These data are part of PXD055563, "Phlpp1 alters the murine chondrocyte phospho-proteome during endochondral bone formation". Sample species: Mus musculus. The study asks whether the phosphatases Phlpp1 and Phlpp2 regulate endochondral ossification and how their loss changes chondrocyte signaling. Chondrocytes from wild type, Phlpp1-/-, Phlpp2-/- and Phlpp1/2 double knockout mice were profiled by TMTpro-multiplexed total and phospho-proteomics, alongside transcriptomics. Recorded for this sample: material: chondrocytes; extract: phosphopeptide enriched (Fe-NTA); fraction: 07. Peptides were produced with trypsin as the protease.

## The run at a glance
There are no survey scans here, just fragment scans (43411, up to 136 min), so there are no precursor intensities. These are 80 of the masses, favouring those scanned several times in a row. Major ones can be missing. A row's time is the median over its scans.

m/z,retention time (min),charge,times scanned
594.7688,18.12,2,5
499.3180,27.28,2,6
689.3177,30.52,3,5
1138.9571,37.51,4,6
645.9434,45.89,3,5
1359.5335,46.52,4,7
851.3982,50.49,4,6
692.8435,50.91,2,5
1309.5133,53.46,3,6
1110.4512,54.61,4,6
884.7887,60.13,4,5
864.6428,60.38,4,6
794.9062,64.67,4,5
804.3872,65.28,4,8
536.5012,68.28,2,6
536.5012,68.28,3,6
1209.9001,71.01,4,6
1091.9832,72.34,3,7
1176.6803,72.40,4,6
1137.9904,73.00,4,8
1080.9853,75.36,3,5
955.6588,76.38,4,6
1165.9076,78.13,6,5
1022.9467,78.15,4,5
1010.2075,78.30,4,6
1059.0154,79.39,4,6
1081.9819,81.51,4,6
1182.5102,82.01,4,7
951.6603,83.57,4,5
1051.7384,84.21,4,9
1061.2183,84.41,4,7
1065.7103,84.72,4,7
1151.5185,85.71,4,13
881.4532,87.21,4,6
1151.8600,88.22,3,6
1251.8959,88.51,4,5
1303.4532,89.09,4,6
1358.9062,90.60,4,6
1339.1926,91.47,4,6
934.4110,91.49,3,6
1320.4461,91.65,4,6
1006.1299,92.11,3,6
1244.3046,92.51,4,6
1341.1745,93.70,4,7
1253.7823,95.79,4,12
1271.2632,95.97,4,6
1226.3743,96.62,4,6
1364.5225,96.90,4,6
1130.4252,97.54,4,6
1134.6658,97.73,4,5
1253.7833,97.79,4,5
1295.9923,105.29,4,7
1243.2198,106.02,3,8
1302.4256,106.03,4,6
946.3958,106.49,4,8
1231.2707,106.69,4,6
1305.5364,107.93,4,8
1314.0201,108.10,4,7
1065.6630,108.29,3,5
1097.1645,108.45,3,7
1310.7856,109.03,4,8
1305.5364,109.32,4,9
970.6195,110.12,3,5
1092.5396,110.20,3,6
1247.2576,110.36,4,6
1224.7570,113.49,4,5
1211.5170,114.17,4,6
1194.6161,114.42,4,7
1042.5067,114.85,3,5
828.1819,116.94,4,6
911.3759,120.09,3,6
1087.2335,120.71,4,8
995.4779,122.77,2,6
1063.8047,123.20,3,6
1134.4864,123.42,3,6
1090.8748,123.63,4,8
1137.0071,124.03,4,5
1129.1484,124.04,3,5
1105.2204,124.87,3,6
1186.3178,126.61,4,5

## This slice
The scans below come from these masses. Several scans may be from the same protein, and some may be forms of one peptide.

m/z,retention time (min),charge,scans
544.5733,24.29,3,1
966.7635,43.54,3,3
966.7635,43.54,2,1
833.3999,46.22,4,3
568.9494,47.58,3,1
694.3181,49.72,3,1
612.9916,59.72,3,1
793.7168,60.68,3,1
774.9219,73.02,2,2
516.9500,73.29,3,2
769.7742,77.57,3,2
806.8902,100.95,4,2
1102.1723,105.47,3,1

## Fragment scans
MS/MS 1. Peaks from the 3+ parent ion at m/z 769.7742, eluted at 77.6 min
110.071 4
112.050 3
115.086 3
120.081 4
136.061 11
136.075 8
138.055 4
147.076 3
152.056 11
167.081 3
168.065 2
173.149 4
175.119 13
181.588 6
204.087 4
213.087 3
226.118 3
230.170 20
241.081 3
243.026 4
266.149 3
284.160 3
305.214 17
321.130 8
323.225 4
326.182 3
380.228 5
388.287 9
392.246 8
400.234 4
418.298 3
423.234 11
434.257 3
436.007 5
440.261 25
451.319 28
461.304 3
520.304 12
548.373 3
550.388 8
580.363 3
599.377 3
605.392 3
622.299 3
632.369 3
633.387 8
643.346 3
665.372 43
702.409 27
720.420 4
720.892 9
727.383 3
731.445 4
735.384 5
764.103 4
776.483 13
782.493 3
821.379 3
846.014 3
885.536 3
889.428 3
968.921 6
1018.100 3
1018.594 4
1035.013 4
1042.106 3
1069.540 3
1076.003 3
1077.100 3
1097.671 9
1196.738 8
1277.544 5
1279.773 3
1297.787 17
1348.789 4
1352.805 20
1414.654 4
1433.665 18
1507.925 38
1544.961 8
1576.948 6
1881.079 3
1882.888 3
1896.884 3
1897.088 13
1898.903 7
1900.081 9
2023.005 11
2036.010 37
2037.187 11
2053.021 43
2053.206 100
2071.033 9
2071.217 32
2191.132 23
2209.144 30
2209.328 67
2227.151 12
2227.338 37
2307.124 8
Peaks accounted for: 175.119 = y1; 440.261 = y4; 665.372 = y6; 1097.671 = y7; 1196.738 = y8; 1297.787 = y9; 1507.925 = y11; 392.246 = b1; 520.304 = b2; 633.387 = b3; 326.182 = y3-NH3; 423.234 = y4-NH3; 1279.773 = y9-H2O; 1576.948 = y12-H3PO4; 702.409 = b4-H3PO4; 1544.961 = b9-H3PO4; 885.536 = b11-H3PO4++; 605.392 = a3; 764.103 = p-NH3+++; 266.149 = internal PPA; 305.214 = cleaved tag
Candidate sequences:
1) (tmtpro)-SQLS(ph)PLTVK(tmtpro)PQPPAR (confidence 99%)

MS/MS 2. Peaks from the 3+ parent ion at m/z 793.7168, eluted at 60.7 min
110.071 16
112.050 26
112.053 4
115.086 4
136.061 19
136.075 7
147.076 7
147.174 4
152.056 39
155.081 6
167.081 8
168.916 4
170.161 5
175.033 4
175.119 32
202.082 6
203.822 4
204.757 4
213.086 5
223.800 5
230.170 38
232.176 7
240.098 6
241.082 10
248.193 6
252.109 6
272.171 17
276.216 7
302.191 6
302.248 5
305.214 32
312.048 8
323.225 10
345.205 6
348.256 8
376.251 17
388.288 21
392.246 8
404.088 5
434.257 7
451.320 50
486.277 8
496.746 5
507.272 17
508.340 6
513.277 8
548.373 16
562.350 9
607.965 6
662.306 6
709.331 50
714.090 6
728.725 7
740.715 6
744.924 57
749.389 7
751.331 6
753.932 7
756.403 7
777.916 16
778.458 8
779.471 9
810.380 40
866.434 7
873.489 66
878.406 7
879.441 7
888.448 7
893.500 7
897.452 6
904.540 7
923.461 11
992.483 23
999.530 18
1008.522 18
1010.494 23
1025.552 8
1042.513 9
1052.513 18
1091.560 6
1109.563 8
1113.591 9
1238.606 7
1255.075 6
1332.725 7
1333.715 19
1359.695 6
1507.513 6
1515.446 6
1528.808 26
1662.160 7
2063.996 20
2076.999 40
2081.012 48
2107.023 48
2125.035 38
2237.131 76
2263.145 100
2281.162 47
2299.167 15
Peaks accounted for: 175.119 = y1; 345.205 = y6++; 873.489 = y8; 392.246 = b1; 507.272 = b2; 709.331 = b4; 810.380 = b5; 923.461 = b6; 1010.494 = b7; 1109.563 = b8; 1238.606 = b9; 486.277 = y4-NH3; 992.483 = b7-H2O; 1091.560 = b8-H2O; 305.214 = cleaved tag
Candidate sequences:
1) (tmtpro)-SDSDTLSVETS(ph)PSSVATRR (confidence 90%)
2) (tmtpro)-SDSDTLSVET(ph)SPSSVATRR (confidence 5%)

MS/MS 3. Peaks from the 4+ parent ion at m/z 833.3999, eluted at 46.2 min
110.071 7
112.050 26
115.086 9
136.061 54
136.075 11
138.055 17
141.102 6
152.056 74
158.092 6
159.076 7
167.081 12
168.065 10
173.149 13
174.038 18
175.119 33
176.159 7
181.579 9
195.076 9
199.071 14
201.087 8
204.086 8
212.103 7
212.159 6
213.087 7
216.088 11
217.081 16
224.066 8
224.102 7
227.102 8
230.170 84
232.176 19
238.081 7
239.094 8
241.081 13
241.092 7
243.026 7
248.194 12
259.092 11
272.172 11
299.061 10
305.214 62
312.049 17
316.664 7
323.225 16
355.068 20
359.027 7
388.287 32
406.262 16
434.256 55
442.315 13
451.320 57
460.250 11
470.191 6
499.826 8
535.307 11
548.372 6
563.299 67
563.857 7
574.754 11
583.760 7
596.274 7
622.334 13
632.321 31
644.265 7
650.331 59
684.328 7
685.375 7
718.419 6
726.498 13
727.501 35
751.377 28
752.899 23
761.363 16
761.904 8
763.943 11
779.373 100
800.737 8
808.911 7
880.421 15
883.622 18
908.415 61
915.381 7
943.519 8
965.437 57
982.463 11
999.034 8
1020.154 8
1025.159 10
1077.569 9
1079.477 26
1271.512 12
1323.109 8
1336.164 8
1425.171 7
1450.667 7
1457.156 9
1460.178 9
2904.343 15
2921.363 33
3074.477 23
Peaks accounted for: 451.320 = y1; 883.622 = y2; 442.315 = y2++; 499.826 = y3++; 563.857 = y4++; 763.943 = y7++; 751.377 = y14+++; 434.256 = b1; 563.299 = b2; 650.331 = b3; 779.373 = b4; 908.415 = b5; 965.437 = b6; 1079.477 = b7; 1077.569 = y14-H3PO4++; 632.321 = b3-H2O; 761.363 = b4-H2O; 406.262 = a1; 535.307 = a2; 622.334 = a3; 880.421 = a5; 808.911 = p-H3PO4++++; 305.214 = cleaved tag
Candidate sequences:
1) (tmtpro)-EESEEGNSAES(ph)AAEERDQDK(tmtpro)K(tmtpro) (confidence 70%)
2) (tmtpro)-EESEEGNS(ph)AESAAEERDQDK(tmtpro)K(tmtpro) (confidence 25%)

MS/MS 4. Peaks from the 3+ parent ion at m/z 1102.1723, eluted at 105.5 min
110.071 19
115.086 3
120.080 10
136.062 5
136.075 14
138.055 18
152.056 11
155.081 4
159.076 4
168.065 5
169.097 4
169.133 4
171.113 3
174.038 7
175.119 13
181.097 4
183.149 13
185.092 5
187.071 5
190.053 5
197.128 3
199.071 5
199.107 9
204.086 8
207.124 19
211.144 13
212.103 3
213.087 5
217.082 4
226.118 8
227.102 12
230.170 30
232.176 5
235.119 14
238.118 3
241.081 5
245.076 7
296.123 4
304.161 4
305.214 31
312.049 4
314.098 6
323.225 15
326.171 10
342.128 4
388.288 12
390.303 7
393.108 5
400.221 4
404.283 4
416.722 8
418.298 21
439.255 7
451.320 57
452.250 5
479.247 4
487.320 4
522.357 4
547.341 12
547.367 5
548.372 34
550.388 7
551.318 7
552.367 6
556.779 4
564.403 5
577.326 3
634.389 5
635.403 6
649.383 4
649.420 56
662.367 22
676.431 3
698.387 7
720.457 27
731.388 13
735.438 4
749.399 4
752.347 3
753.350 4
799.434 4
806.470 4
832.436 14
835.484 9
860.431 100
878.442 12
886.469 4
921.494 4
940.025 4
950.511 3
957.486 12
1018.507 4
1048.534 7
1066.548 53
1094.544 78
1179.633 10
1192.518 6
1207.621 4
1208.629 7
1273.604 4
Peaks accounted for: 451.320 = y1; 552.367 = y2; 649.420 = y3; 720.457 = y4; 835.484 = y5; 950.511 = y6; 418.298 = b1; 547.341 = b2; 662.367 = b3; 1192.518 = b7; 731.388 = b4-H3PO4; 860.431 = b5-H3PO4; 957.486 = b6-H3PO4; 1094.544 = b7-H3PO4; 1207.621 = b8-H3PO4; 390.303 = a1; 159.076 = internal DA-CO; 169.097 = internal AP; 171.113 = internal PT-CO; 181.097 = internal PT-H2O; 183.149 = internal IP-CO; 187.071 = internal DA; 199.107 = internal PT; 207.124 = internal PH-CO; 211.144 = internal IP; 217.082 = internal ED-CO; 227.102 = internal EP; 235.119 = internal PH; 245.076 = internal ED; 439.255 = internal PLID; 110.071 = H immonium; 305.214 = cleaved tag
Candidate sequences:
1) (tmtpro)-IEDS(ph)EPHIPLIDDT(ph)DAEDDAPTK(tmtpro) (confidence 99%)

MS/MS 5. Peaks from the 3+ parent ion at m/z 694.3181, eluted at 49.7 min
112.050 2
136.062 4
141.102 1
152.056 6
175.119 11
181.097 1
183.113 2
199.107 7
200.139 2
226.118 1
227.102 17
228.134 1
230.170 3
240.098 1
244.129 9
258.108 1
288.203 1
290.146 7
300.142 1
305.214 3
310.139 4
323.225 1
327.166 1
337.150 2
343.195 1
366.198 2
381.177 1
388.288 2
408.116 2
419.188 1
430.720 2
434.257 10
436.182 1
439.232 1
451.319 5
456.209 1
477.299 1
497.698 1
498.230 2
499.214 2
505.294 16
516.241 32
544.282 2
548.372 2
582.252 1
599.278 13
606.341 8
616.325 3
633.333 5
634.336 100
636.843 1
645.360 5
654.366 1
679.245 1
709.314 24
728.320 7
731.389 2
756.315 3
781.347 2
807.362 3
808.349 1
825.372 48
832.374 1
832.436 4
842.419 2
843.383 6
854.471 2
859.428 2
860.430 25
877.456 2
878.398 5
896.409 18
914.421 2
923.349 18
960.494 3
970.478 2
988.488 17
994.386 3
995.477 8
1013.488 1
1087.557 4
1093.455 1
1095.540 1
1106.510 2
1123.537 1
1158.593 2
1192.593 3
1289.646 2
Peaks accounted for: 175.119 = y1; 290.146 = y2; 419.188 = y3; 516.241 = y4; 923.349 = y7; 994.386 = y8; 497.698 = y8++; 1093.455 = y9; 434.257 = b1; 505.294 = b2; 634.336 = b3; 731.389 = b4; 860.430 = b5; 988.488 = b6; 1087.557 = b7; 1158.593 = b8; 498.230 = y4-H2O; 499.214 = y4-NH3; 599.278 = y5-H3PO4; 679.245 = y5-H2O; 300.142 = y5-H3PO4++; 728.320 = y6-H3PO4; 825.372 = y7-H3PO4; 896.409 = y8-H3PO4; 995.477 = y9-H3PO4; 1123.537 = y10-H3PO4; 616.325 = b3-H2O; 842.419 = b5-H2O; 970.478 = b6-H2O; 477.299 = a2; 606.341 = a3; 832.436 = a5; 960.494 = a6; 199.107 = internal EP-CO; 200.139 = internal QV-CO; 227.102 = internal EP; 228.134 = internal QV; 240.098 = internal EQ-H2O; 258.108 = internal EQ; 408.116 = internal PET(ph); 305.214 = cleaved tag
Candidate sequences:
1) (tmtpro)-EAEPEQVAPET(ph)PEDR (confidence 99%)

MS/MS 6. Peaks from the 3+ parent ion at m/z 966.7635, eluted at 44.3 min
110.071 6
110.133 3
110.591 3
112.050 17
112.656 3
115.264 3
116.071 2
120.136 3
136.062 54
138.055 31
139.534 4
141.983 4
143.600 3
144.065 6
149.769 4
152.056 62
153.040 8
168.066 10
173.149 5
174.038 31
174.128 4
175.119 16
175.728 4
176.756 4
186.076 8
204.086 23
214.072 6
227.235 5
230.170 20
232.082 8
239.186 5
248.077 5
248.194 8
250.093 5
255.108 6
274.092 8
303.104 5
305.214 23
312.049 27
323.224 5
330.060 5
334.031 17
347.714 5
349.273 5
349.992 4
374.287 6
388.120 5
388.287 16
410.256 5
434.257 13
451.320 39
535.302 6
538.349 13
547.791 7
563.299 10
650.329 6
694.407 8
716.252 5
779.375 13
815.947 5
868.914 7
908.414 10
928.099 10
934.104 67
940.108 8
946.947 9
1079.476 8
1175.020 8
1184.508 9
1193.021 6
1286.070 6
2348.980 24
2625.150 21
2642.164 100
Peaks accounted for: 451.320 = y1; 694.407 = y3; 547.791 = y6++; 434.257 = b1; 563.299 = b2; 650.329 = b3; 779.375 = b4; 908.414 = b5; 1079.476 = b7; 946.947 = y15-H3PO4++; 535.302 = a2; 934.104 = p-H3PO4+++; 305.214 = cleaved tag
Candidate sequences:
1) (tmtpro)-EESEEGNS(ph)AESAAEERDQDK(tmtpro) (confidence 50%)
2) (tmtpro)-EESEEGNSAES(ph)AAEERDQDK(tmtpro) (confidence 40%)

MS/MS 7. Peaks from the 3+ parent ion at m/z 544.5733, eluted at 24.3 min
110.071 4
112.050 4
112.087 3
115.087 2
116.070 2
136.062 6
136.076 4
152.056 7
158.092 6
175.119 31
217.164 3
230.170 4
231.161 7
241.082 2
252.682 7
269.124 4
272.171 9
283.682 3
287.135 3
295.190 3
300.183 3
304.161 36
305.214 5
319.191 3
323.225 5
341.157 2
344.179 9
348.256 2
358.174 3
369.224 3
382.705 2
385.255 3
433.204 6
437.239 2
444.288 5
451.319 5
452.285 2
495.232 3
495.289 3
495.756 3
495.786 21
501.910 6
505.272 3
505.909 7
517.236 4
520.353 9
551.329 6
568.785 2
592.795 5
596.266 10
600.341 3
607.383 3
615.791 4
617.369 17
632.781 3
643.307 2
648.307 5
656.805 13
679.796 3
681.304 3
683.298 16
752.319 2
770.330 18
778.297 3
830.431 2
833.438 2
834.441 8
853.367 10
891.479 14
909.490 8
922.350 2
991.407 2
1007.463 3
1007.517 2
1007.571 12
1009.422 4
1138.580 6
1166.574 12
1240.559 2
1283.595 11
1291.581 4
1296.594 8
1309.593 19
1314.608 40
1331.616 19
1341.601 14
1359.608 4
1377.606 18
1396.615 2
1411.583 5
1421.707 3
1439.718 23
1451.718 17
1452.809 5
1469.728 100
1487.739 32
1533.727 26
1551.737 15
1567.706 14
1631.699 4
Peaks accounted for: 175.119 = y1; 304.161 = y2; 433.204 = y3; 596.266 = y4; 683.298 = y5; 770.330 = y6; 231.161 = b1++; 358.174 = b3++; 158.092 = y1-NH3; 287.135 = y2-NH3; 752.319 = y6-H2O; 853.367 = y7-CH4SO; 617.369 = b3-H3PO4; 382.705 = b4-H3PO4++; 615.791 = b8-H3PO4++; 1359.608 = b9-H3PO4; 520.353 = a2; 1631.699 = p; 112.087 = R-NH3 immonium; 136.076 = Y immonium; 305.214 = cleaved tag
Candidate sequences:
1) (tmtpro)-RSS(ph)M(ox)SSYEER (confidence 60%)
2) (tmtpro)-RS(ph)SM(ox)SSYEER (confidence 40%)

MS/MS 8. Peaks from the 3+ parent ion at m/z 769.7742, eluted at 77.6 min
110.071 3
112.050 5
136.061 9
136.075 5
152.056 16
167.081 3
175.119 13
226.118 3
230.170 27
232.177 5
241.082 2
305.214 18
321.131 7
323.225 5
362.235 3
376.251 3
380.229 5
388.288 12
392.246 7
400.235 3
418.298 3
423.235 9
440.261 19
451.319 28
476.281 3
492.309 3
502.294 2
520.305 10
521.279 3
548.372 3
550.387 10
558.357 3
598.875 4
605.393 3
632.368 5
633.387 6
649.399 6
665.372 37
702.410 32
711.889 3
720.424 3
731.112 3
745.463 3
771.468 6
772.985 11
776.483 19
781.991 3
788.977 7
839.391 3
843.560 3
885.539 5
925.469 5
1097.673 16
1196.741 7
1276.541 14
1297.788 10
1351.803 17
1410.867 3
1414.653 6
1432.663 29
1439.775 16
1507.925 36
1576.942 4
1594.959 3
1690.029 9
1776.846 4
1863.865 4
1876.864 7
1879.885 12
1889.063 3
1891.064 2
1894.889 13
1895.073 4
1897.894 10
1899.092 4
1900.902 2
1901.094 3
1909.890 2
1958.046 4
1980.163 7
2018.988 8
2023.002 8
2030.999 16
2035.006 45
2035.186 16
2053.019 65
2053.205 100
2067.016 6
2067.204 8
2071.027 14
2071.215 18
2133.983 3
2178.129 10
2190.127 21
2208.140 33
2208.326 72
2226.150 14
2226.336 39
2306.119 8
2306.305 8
Same precursor as scan 1 and at about the same time. Recurring here: that scan's b3, y1, y4, y6, y7, y8, y9 and y11.
Peaks accounted for: 175.119 = y1; 440.261 = y4; 665.372 = y6; 1097.673 = y7; 1196.741 = y8; 598.875 = y8++; 1297.788 = y9; 649.399 = y9++; 1410.867 = y10; 1507.925 = y11; 392.246 = b1; 520.305 = b2; 633.387 = b3; 423.235 = y4-NH3; 745.463 = y11-H2O++; 1576.942 = y12-H3PO4; 788.977 = y12-H3PO4++; 1690.029 = y13-H3PO4; 502.294 = b2-H2O; 702.410 = b4-H3PO4; 772.985 = b9-H3PO4++; 885.539 = b11-H3PO4++; 492.309 = a2; 605.393 = a3; 843.560 = internal PLTVK(tmtpro); 305.214 = cleaved tag
Candidate sequences:
1) (tmtpro)-SQLS(ph)PLTVK(tmtpro)PQPPAR (confidence 99%)

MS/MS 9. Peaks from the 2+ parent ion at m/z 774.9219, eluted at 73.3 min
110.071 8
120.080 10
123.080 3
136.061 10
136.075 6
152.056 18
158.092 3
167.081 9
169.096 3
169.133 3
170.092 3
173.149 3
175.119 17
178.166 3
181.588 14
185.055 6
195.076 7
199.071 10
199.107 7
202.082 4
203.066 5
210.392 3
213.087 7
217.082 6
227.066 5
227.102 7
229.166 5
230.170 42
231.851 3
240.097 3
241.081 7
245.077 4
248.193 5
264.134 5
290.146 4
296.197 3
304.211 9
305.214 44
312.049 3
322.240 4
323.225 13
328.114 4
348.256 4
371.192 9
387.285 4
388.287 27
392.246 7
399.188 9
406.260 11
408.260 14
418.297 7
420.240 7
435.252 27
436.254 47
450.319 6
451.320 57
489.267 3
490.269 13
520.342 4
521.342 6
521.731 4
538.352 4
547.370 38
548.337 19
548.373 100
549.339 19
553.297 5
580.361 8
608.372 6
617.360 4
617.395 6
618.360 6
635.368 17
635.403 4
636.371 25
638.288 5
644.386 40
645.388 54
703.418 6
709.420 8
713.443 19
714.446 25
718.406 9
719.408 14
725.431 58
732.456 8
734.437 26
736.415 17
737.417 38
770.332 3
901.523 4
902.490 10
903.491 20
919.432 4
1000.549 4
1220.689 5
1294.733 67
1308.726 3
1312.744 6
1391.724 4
Peaks accounted for: 451.320 = y1; 548.373 = y2; 436.254 = b1; 549.339 = b2; 636.371 = b3; 737.417 = b4; 617.395 = y3-H3PO4; 714.446 = y4-H3PO4; 618.360 = b3-H2O; 719.408 = b4-H2O; 903.491 = b6-H3PO4; 1000.549 = b7-H3PO4; 408.260 = a1; 521.342 = a2; 608.372 = a3; 709.420 = a4; 305.214 = cleaved tag
Candidate sequences:
1) (tmtpro)-MISTPS(ph)PK(tmtpro) (confidence 60%)
2) (tmtpro)-MIST(ph)PSPK(tmtpro) (confidence 35%)

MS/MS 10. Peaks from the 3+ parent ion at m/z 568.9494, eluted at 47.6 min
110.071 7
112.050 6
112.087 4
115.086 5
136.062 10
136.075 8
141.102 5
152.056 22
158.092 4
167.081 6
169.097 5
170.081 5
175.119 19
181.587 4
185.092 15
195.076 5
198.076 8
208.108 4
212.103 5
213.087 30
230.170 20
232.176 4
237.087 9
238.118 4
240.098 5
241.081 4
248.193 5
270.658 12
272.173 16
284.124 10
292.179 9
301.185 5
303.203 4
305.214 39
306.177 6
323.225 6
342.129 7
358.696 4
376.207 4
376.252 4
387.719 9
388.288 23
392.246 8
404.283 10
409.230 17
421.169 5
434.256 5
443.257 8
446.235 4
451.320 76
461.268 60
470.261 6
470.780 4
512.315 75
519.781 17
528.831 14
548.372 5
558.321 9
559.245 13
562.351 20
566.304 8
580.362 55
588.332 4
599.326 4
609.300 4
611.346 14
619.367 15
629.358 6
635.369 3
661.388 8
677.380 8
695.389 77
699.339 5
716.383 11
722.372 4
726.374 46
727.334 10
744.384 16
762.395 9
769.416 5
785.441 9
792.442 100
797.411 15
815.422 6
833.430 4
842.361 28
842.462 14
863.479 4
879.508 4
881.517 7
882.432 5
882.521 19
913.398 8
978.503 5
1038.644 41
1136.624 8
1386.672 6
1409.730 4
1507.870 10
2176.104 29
Peaks accounted for: 451.320 = y1; 580.362 = y2; 695.389 = y3; 792.442 = y4; 863.479 = y5; 978.503 = y6; 392.246 = b1; 559.245 = b2; 727.334 = b4; 842.361 = b5; 913.398 = b6; 562.351 = y2-H2O; 677.380 = y3-H2O; 387.719 = y4-H2O++; 461.268 = b2-H3PO4; 558.321 = b3-H3PO4; 629.358 = b4-H3PO4; 744.384 = b5-H3PO4; 815.422 = b6-H3PO4; 699.339 = a4; 284.124 = internal PAD; 342.129 = internal PDE; 305.214 = cleaved tag
Candidate sequences:
1) (tmtpro)-SS(ph)PADAPDEK(tmtpro) (confidence 99%)

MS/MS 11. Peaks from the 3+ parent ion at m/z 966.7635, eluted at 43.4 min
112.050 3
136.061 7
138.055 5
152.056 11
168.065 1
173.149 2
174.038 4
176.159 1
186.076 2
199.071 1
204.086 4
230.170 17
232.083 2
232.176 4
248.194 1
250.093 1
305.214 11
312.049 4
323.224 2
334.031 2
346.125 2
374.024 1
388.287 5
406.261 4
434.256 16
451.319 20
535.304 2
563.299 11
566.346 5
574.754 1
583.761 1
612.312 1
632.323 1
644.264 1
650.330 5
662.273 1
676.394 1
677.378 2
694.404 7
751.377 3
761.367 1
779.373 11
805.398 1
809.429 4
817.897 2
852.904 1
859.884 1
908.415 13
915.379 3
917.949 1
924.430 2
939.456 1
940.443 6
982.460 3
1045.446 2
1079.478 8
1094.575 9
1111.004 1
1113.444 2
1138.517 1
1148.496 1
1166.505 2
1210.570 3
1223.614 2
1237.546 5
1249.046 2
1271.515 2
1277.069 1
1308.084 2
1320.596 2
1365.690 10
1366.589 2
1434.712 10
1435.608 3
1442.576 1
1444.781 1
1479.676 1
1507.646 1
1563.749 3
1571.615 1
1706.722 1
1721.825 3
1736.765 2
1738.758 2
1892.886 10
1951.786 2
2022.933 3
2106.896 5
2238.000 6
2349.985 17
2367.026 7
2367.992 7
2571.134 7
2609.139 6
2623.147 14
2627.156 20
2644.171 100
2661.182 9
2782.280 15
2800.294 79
Peaks accounted for: 451.319 = y1; 566.346 = y2; 694.404 = y3; 809.429 = y4; 1094.575 = y6; 1223.614 = y7; 612.312 = y7++; 1365.690 = y9; 434.256 = b1; 563.299 = b2; 650.330 = b3; 779.373 = b4; 908.415 = b5; 1079.478 = b7; 1166.505 = b8; 1237.546 = b9; 1366.589 = b10; 676.394 = y3-H2O; 677.378 = y3-NH3; 1434.712 = y10-H3PO4; 1563.749 = y11-H3PO4; 817.897 = y12-H3PO4++; 1721.825 = y13-H3PO4; 1892.886 = y15-H3PO4; 2238.000 = y18-H3PO4; 2367.026 = y19-H3PO4; 632.323 = b3-H2O; 761.367 = b4-H2O; 1148.496 = b8-H2O; 1435.608 = b11-H3PO4; 1706.722 = b14-H3PO4; 2106.896 = b17-H3PO4; 2349.985 = b19-H3PO4; 406.261 = a1; 535.304 = a2; 751.377 = a4; 1138.517 = a8; 346.125 = internal ESE; 305.214 = cleaved tag
Candidate sequences:
1) (tmtpro)-EESEEGNSAES(ph)AAEERDQDK(tmtpro) (confidence 99%)

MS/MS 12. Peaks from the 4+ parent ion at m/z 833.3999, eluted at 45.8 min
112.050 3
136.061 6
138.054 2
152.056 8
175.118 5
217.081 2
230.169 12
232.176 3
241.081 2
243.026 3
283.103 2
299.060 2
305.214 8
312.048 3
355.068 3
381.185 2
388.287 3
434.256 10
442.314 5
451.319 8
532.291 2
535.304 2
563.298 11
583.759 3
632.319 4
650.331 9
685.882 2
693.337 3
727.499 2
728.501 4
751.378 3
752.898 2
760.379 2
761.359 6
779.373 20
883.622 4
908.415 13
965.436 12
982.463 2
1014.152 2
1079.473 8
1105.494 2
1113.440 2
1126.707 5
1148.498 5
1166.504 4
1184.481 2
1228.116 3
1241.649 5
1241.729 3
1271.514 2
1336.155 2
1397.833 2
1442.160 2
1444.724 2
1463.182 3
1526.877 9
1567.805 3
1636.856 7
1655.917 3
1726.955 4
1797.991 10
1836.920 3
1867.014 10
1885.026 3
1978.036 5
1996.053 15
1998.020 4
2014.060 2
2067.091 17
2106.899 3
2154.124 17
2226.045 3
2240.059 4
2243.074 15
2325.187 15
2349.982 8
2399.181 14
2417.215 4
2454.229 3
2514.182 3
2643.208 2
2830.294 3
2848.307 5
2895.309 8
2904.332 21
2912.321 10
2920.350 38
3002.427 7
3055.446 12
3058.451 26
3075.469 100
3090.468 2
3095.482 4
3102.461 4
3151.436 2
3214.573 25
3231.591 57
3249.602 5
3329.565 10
Relative to scan 11, this peptide measures about 432.30 Da heavier. Shared peaks include scan 11's b1, b2, b3, b4, b5, b7, b8 and y1. Moved by the same mass: scan 11's y3 to 1126.707 (y4 here), y4 to 1241.729 (y5 here), y6 to 1526.877 (y7 here), y7 to 1655.917 (y8 here), y9 to 1797.991 (y10 here).
Peaks accounted for: 451.319 = y1; 883.622 = y2; 442.314 = y2++; 1126.707 = y4; 1241.729 = y5; 1397.833 = y6; 1526.877 = y7; 1655.917 = y8; 1726.955 = y9; 1797.991 = y10; 751.378 = y14+++; 434.256 = b1; 563.298 = b2; 650.331 = b3; 779.373 = b4; 908.415 = b5; 965.436 = b6; 1079.473 = b7; 1166.504 = b8; 1867.014 = y11-H3PO4; 1996.053 = y12-H3PO4; 2067.091 = y13-H3PO4; 2154.124 = y14-H3PO4; 2325.187 = y16-H3PO4; 2454.229 = y17-H3PO4; 632.319 = b3-H2O; 761.359 = b4-H2O; 1148.498 = b8-H2O; 2106.899 = b17-H3PO4; 2349.982 = b19-H3PO4; 535.304 = a2; 305.214 = cleaved tag
Candidate sequences:
1) (tmtpro)-EESEEGNSAES(ph)AAEERDQDK(tmtpro)K(tmtpro) (confidence 90%)
2) (tmtpro)-EESEEGNS(ph)AESAAEERDQDK(tmtpro)K(tmtpro) (confidence 10%)

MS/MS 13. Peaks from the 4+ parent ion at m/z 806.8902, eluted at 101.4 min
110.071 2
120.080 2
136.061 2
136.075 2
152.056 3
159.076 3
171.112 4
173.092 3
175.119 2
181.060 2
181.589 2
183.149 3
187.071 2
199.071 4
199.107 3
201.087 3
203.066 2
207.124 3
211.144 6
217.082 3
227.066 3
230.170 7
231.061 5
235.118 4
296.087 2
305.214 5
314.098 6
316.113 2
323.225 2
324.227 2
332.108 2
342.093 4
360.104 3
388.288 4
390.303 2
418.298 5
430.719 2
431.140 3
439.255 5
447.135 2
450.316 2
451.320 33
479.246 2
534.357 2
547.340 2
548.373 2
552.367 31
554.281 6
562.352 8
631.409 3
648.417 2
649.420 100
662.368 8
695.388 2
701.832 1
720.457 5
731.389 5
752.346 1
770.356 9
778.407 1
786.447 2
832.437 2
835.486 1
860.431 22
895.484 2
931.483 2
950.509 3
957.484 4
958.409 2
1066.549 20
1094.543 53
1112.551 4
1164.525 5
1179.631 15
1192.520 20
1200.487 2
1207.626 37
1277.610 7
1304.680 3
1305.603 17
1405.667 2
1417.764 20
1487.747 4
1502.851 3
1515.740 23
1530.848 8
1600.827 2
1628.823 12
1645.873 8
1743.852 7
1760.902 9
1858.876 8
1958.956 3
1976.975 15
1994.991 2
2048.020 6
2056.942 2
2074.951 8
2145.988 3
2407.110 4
Compared with scan 4, the neutral mass is about 79.96 Da lighter. Recurring here: scan 4's b3, b7, y1, y2, y3, y4, y5 and y6.
Peaks accounted for: 451.320 = y1; 552.367 = y2; 649.420 = y3; 720.457 = y4; 835.486 = y5; 950.509 = y6; 418.298 = b1; 547.340 = b2; 662.368 = b3; 958.409 = b5; 1192.520 = b7; 1305.603 = b8; 701.832 = b9++; 1515.740 = b10; 1628.823 = b11; 1743.852 = b12; 1858.876 = b13; 2074.951 = b15; 2145.988 = b16; 534.357 = y2-H2O; 631.409 = y3-H2O; 731.389 = b4-H3PO4; 860.431 = b5-H3PO4; 957.484 = b6-H3PO4; 1094.543 = b7-H3PO4; 1207.626 = b8-H3PO4; 1304.680 = b9-H3PO4; 1417.764 = b10-H3PO4; 1530.848 = b11-H3PO4; 1645.873 = b12-H3PO4; 1760.902 = b13-H3PO4; 931.483 = b14-H3PO4++; 1976.975 = b15-H3PO4; 2056.942 = b15-H2O; 2048.020 = b16-H3PO4; 2407.110 = b19-H3PO4; 390.303 = a1; 1164.525 = a7; 1277.610 = a8; 1487.747 = a10; 1600.827 = a11; 159.076 = internal DA-CO; 171.112 = internal PT-CO; 173.092 = internal AE-CO; 183.149 = internal IP-CO; 187.071 = internal DA; 199.071 = internal DT-H2O; 199.107 = internal PT; 201.087 = internal AE; 203.066 = internal DD-CO; 207.124 = internal PH-CO; 211.144 = internal IP; 217.082 = internal DT; 231.061 = internal DD; 235.118 = internal PH; 314.098 = internal DDT-H2O; 316.113 = internal DAE; 324.227 = internal IPL; 332.108 = internal DDT; 342.093 = internal EDD-H2O; 360.104 = internal EDD; 431.140 = internal DAED; 439.255 = internal PLID; 447.135 = internal DDTD; 554.281 = internal PLIDD; 110.071 = H immonium; 305.214 = cleaved tag
Candidate sequences:
1) (tmtpro)-IEDS(ph)EPHIPLIDDTDAEDDAPTK(tmtpro) (confidence 99%)

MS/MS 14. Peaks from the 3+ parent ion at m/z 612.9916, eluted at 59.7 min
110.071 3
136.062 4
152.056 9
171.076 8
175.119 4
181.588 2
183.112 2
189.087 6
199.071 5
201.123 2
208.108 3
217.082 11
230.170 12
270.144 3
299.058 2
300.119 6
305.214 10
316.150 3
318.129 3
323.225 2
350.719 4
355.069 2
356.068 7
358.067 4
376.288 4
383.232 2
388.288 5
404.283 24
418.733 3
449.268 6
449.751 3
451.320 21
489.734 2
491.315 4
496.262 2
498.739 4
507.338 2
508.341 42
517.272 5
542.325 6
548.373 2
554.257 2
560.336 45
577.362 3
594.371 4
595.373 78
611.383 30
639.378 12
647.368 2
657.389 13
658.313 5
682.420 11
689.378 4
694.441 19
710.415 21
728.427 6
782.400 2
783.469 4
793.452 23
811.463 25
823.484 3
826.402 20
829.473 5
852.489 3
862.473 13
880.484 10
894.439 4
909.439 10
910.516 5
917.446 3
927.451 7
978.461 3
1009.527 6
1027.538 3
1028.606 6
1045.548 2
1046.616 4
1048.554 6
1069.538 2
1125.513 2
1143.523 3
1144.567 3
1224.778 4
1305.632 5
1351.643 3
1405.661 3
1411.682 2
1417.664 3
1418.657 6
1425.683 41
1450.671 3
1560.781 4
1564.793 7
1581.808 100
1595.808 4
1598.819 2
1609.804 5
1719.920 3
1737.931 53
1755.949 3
Peaks accounted for: 451.320 = y1; 508.341 = y2; 595.373 = y3; 694.441 = y4; 823.484 = y5; 910.516 = y6; 404.283 = b1; 491.315 = b2; 658.313 = b3; 826.402 = b5; 927.451 = b6; 1143.523 = b8; 577.362 = y3-H2O; 560.336 = b3-H3PO4; 657.389 = b4-H3PO4; 728.427 = b5-H3PO4; 829.473 = b6-H3PO4; 909.439 = b6-H2O; 1045.548 = b8-H3PO4; 1125.513 = b8-H2O; 376.288 = a1; 270.144 = internal PAT; 300.119 = internal TSE-H2O; 316.150 = internal SEV; 318.129 = internal TSE; 305.214 = cleaved tag
Candidate sequences:
1) (tmtpro)-VSS(ph)PATSEVSGK(tmtpro) (confidence 95%)

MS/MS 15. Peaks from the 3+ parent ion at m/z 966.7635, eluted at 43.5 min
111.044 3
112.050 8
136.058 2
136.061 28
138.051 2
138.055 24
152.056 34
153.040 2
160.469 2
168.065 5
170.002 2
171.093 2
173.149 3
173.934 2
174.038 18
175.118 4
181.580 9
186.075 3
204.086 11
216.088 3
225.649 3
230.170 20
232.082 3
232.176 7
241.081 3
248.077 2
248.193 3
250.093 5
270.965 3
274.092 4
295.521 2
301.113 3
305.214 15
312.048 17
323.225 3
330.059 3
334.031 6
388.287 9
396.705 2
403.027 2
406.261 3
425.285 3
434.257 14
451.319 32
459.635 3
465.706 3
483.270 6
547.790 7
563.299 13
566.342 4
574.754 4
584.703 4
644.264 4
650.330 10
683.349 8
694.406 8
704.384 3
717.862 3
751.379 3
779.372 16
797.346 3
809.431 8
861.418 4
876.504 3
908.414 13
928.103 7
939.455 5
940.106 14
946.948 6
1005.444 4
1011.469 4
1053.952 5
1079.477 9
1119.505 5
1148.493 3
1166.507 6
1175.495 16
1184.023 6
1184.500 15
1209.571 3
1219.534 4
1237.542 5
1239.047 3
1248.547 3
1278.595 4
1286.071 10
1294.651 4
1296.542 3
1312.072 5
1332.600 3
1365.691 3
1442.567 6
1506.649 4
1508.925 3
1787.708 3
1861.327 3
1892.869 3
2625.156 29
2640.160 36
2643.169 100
Same precursor as scan 11 and at about the same time. Shared peaks include that scan's b7, b8, b9, y1, y2, y3, y4 and y9.
Peaks accounted for: 451.319 = y1; 566.342 = y2; 694.406 = y3; 809.431 = y4; 483.270 = y5++; 547.790 = y6++; 1294.651 = y8; 1365.691 = y9; 683.349 = y9++; 434.257 = b1; 563.299 = b2; 650.330 = b3; 779.372 = b4; 908.414 = b5; 1079.477 = b7; 1166.507 = b8; 1237.542 = b9; 396.705 = y4-NH3++; 717.862 = y10-H3PO4++; 861.418 = y13-H3PO4++; 946.948 = y15-H3PO4++; 1011.469 = y16-H3PO4++; 1119.505 = y18-H3PO4++; 1184.023 = y19-H3PO4++; 1148.493 = b8-H2O; 1219.534 = b9-H2O; 1506.649 = b12-H3PO4; 1053.952 = b17-H3PO4++; 1175.495 = b19-H3PO4++; 406.261 = a1; 751.379 = a4; 301.113 = internal EGN; 305.214 = cleaved tag
Candidate sequences:
1) (tmtpro)-EESEEGNSAES(ph)AAEERDQDK(tmtpro) (confidence 98%)

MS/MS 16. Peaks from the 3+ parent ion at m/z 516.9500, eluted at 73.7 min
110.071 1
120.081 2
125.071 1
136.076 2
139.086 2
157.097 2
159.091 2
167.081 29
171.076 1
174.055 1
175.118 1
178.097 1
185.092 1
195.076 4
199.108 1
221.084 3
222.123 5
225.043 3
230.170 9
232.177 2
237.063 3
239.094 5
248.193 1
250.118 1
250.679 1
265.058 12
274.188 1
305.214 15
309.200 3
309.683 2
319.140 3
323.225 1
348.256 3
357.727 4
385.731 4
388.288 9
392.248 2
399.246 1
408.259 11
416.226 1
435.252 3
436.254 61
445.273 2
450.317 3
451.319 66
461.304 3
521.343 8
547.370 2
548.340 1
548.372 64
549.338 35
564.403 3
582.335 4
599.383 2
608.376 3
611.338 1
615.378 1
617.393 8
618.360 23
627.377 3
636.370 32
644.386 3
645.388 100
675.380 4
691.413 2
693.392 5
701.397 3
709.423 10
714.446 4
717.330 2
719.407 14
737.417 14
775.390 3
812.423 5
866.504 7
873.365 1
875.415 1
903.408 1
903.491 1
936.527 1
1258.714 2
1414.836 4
Peaks accounted for: 451.319 = y1; 548.372 = y2; 812.423 = y4; 436.254 = b1; 549.338 = b2; 636.370 = b3; 737.417 = b4; 617.393 = y3-H3PO4; 309.200 = y3-H3PO4++; 714.446 = y4-H3PO4; 357.727 = y4-H3PO4++; 618.360 = b3-H2O; 719.407 = b4-H2O; 903.491 = b6-H3PO4; 408.259 = a1; 521.343 = a2; 608.376 = a3; 709.423 = a4; 199.108 = internal TP; 237.063 = internal PS(ph)-CO; 265.058 = internal PS(ph); 305.214 = cleaved tag
Candidate sequences:
1) (tmtpro)-MISTPS(ph)PK(tmtpro) (confidence 99%)

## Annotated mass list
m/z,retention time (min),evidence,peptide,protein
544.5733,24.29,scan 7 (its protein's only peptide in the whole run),(tmtpro)-RSS(ph)M(ox)SSYEER (site uncertain),Fez2 (rests on one peptide)
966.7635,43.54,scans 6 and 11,(tmtpro)-EESEEGNSAES(ph)AAEERDQDK(tmtpro),Dnmt1
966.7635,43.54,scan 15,(tmtpro)-EESEEGNSAES(ph)AAEERDQDK(tmtpro),Dnmt1
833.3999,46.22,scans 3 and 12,(tmtpro)-EESEEGNSAES(ph)AAEERDQDK(tmtpro)K(tmtpro) (site uncertain),Dnmt1
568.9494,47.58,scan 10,(tmtpro)-SS(ph)PADAPDEK(tmtpro),Ttc28
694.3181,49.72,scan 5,(tmtpro)-EAEPEQVAPET(ph)PEDR,Dnmt1
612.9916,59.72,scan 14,(tmtpro)-VSS(ph)PATSEVSGK(tmtpro),Ttc28
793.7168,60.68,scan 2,(tmtpro)-SDSDTLSVETS(ph)PSSVATRR (site uncertain),Dnmt1
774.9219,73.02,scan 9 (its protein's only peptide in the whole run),(tmtpro)-MISTPS(ph)PK(tmtpro) (site uncertain),Ncbp3 (rests on one peptide)
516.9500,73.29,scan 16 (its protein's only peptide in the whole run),(tmtpro)-MISTPS(ph)PK(tmtpro),Ncbp3 (rests on one peptide)
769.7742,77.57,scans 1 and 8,(tmtpro)-SQLS(ph)PLTVK(tmtpro)PQPPAR,Ttc28
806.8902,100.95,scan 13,(tmtpro)-IEDS(ph)EPHIPLIDDTDAEDDAPTK(tmtpro),Atp2b1
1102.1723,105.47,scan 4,(tmtpro)-IEDS(ph)EPHIPLIDDT(ph)DAEDDAPTK(tmtpro),Atp2b1

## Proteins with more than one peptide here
- Scans 1, 8, 10 and 14: 3 peptides of Tetratricopeptide repeat protein 28 (Ttc28, Q80XJ3). These scans cover residues 2216-2230, 2237-2248 and 2316-2325 of its 2450 residues.
- Scans 2, 3, 5, 6, 11, 12 and 15: 4 peptides of DNA (cytosine-5)-methyltransferase 1 (Dnmt1, P13864). These scans cover residues 140-158, 180-200 and 298-312 of its 1620 residues.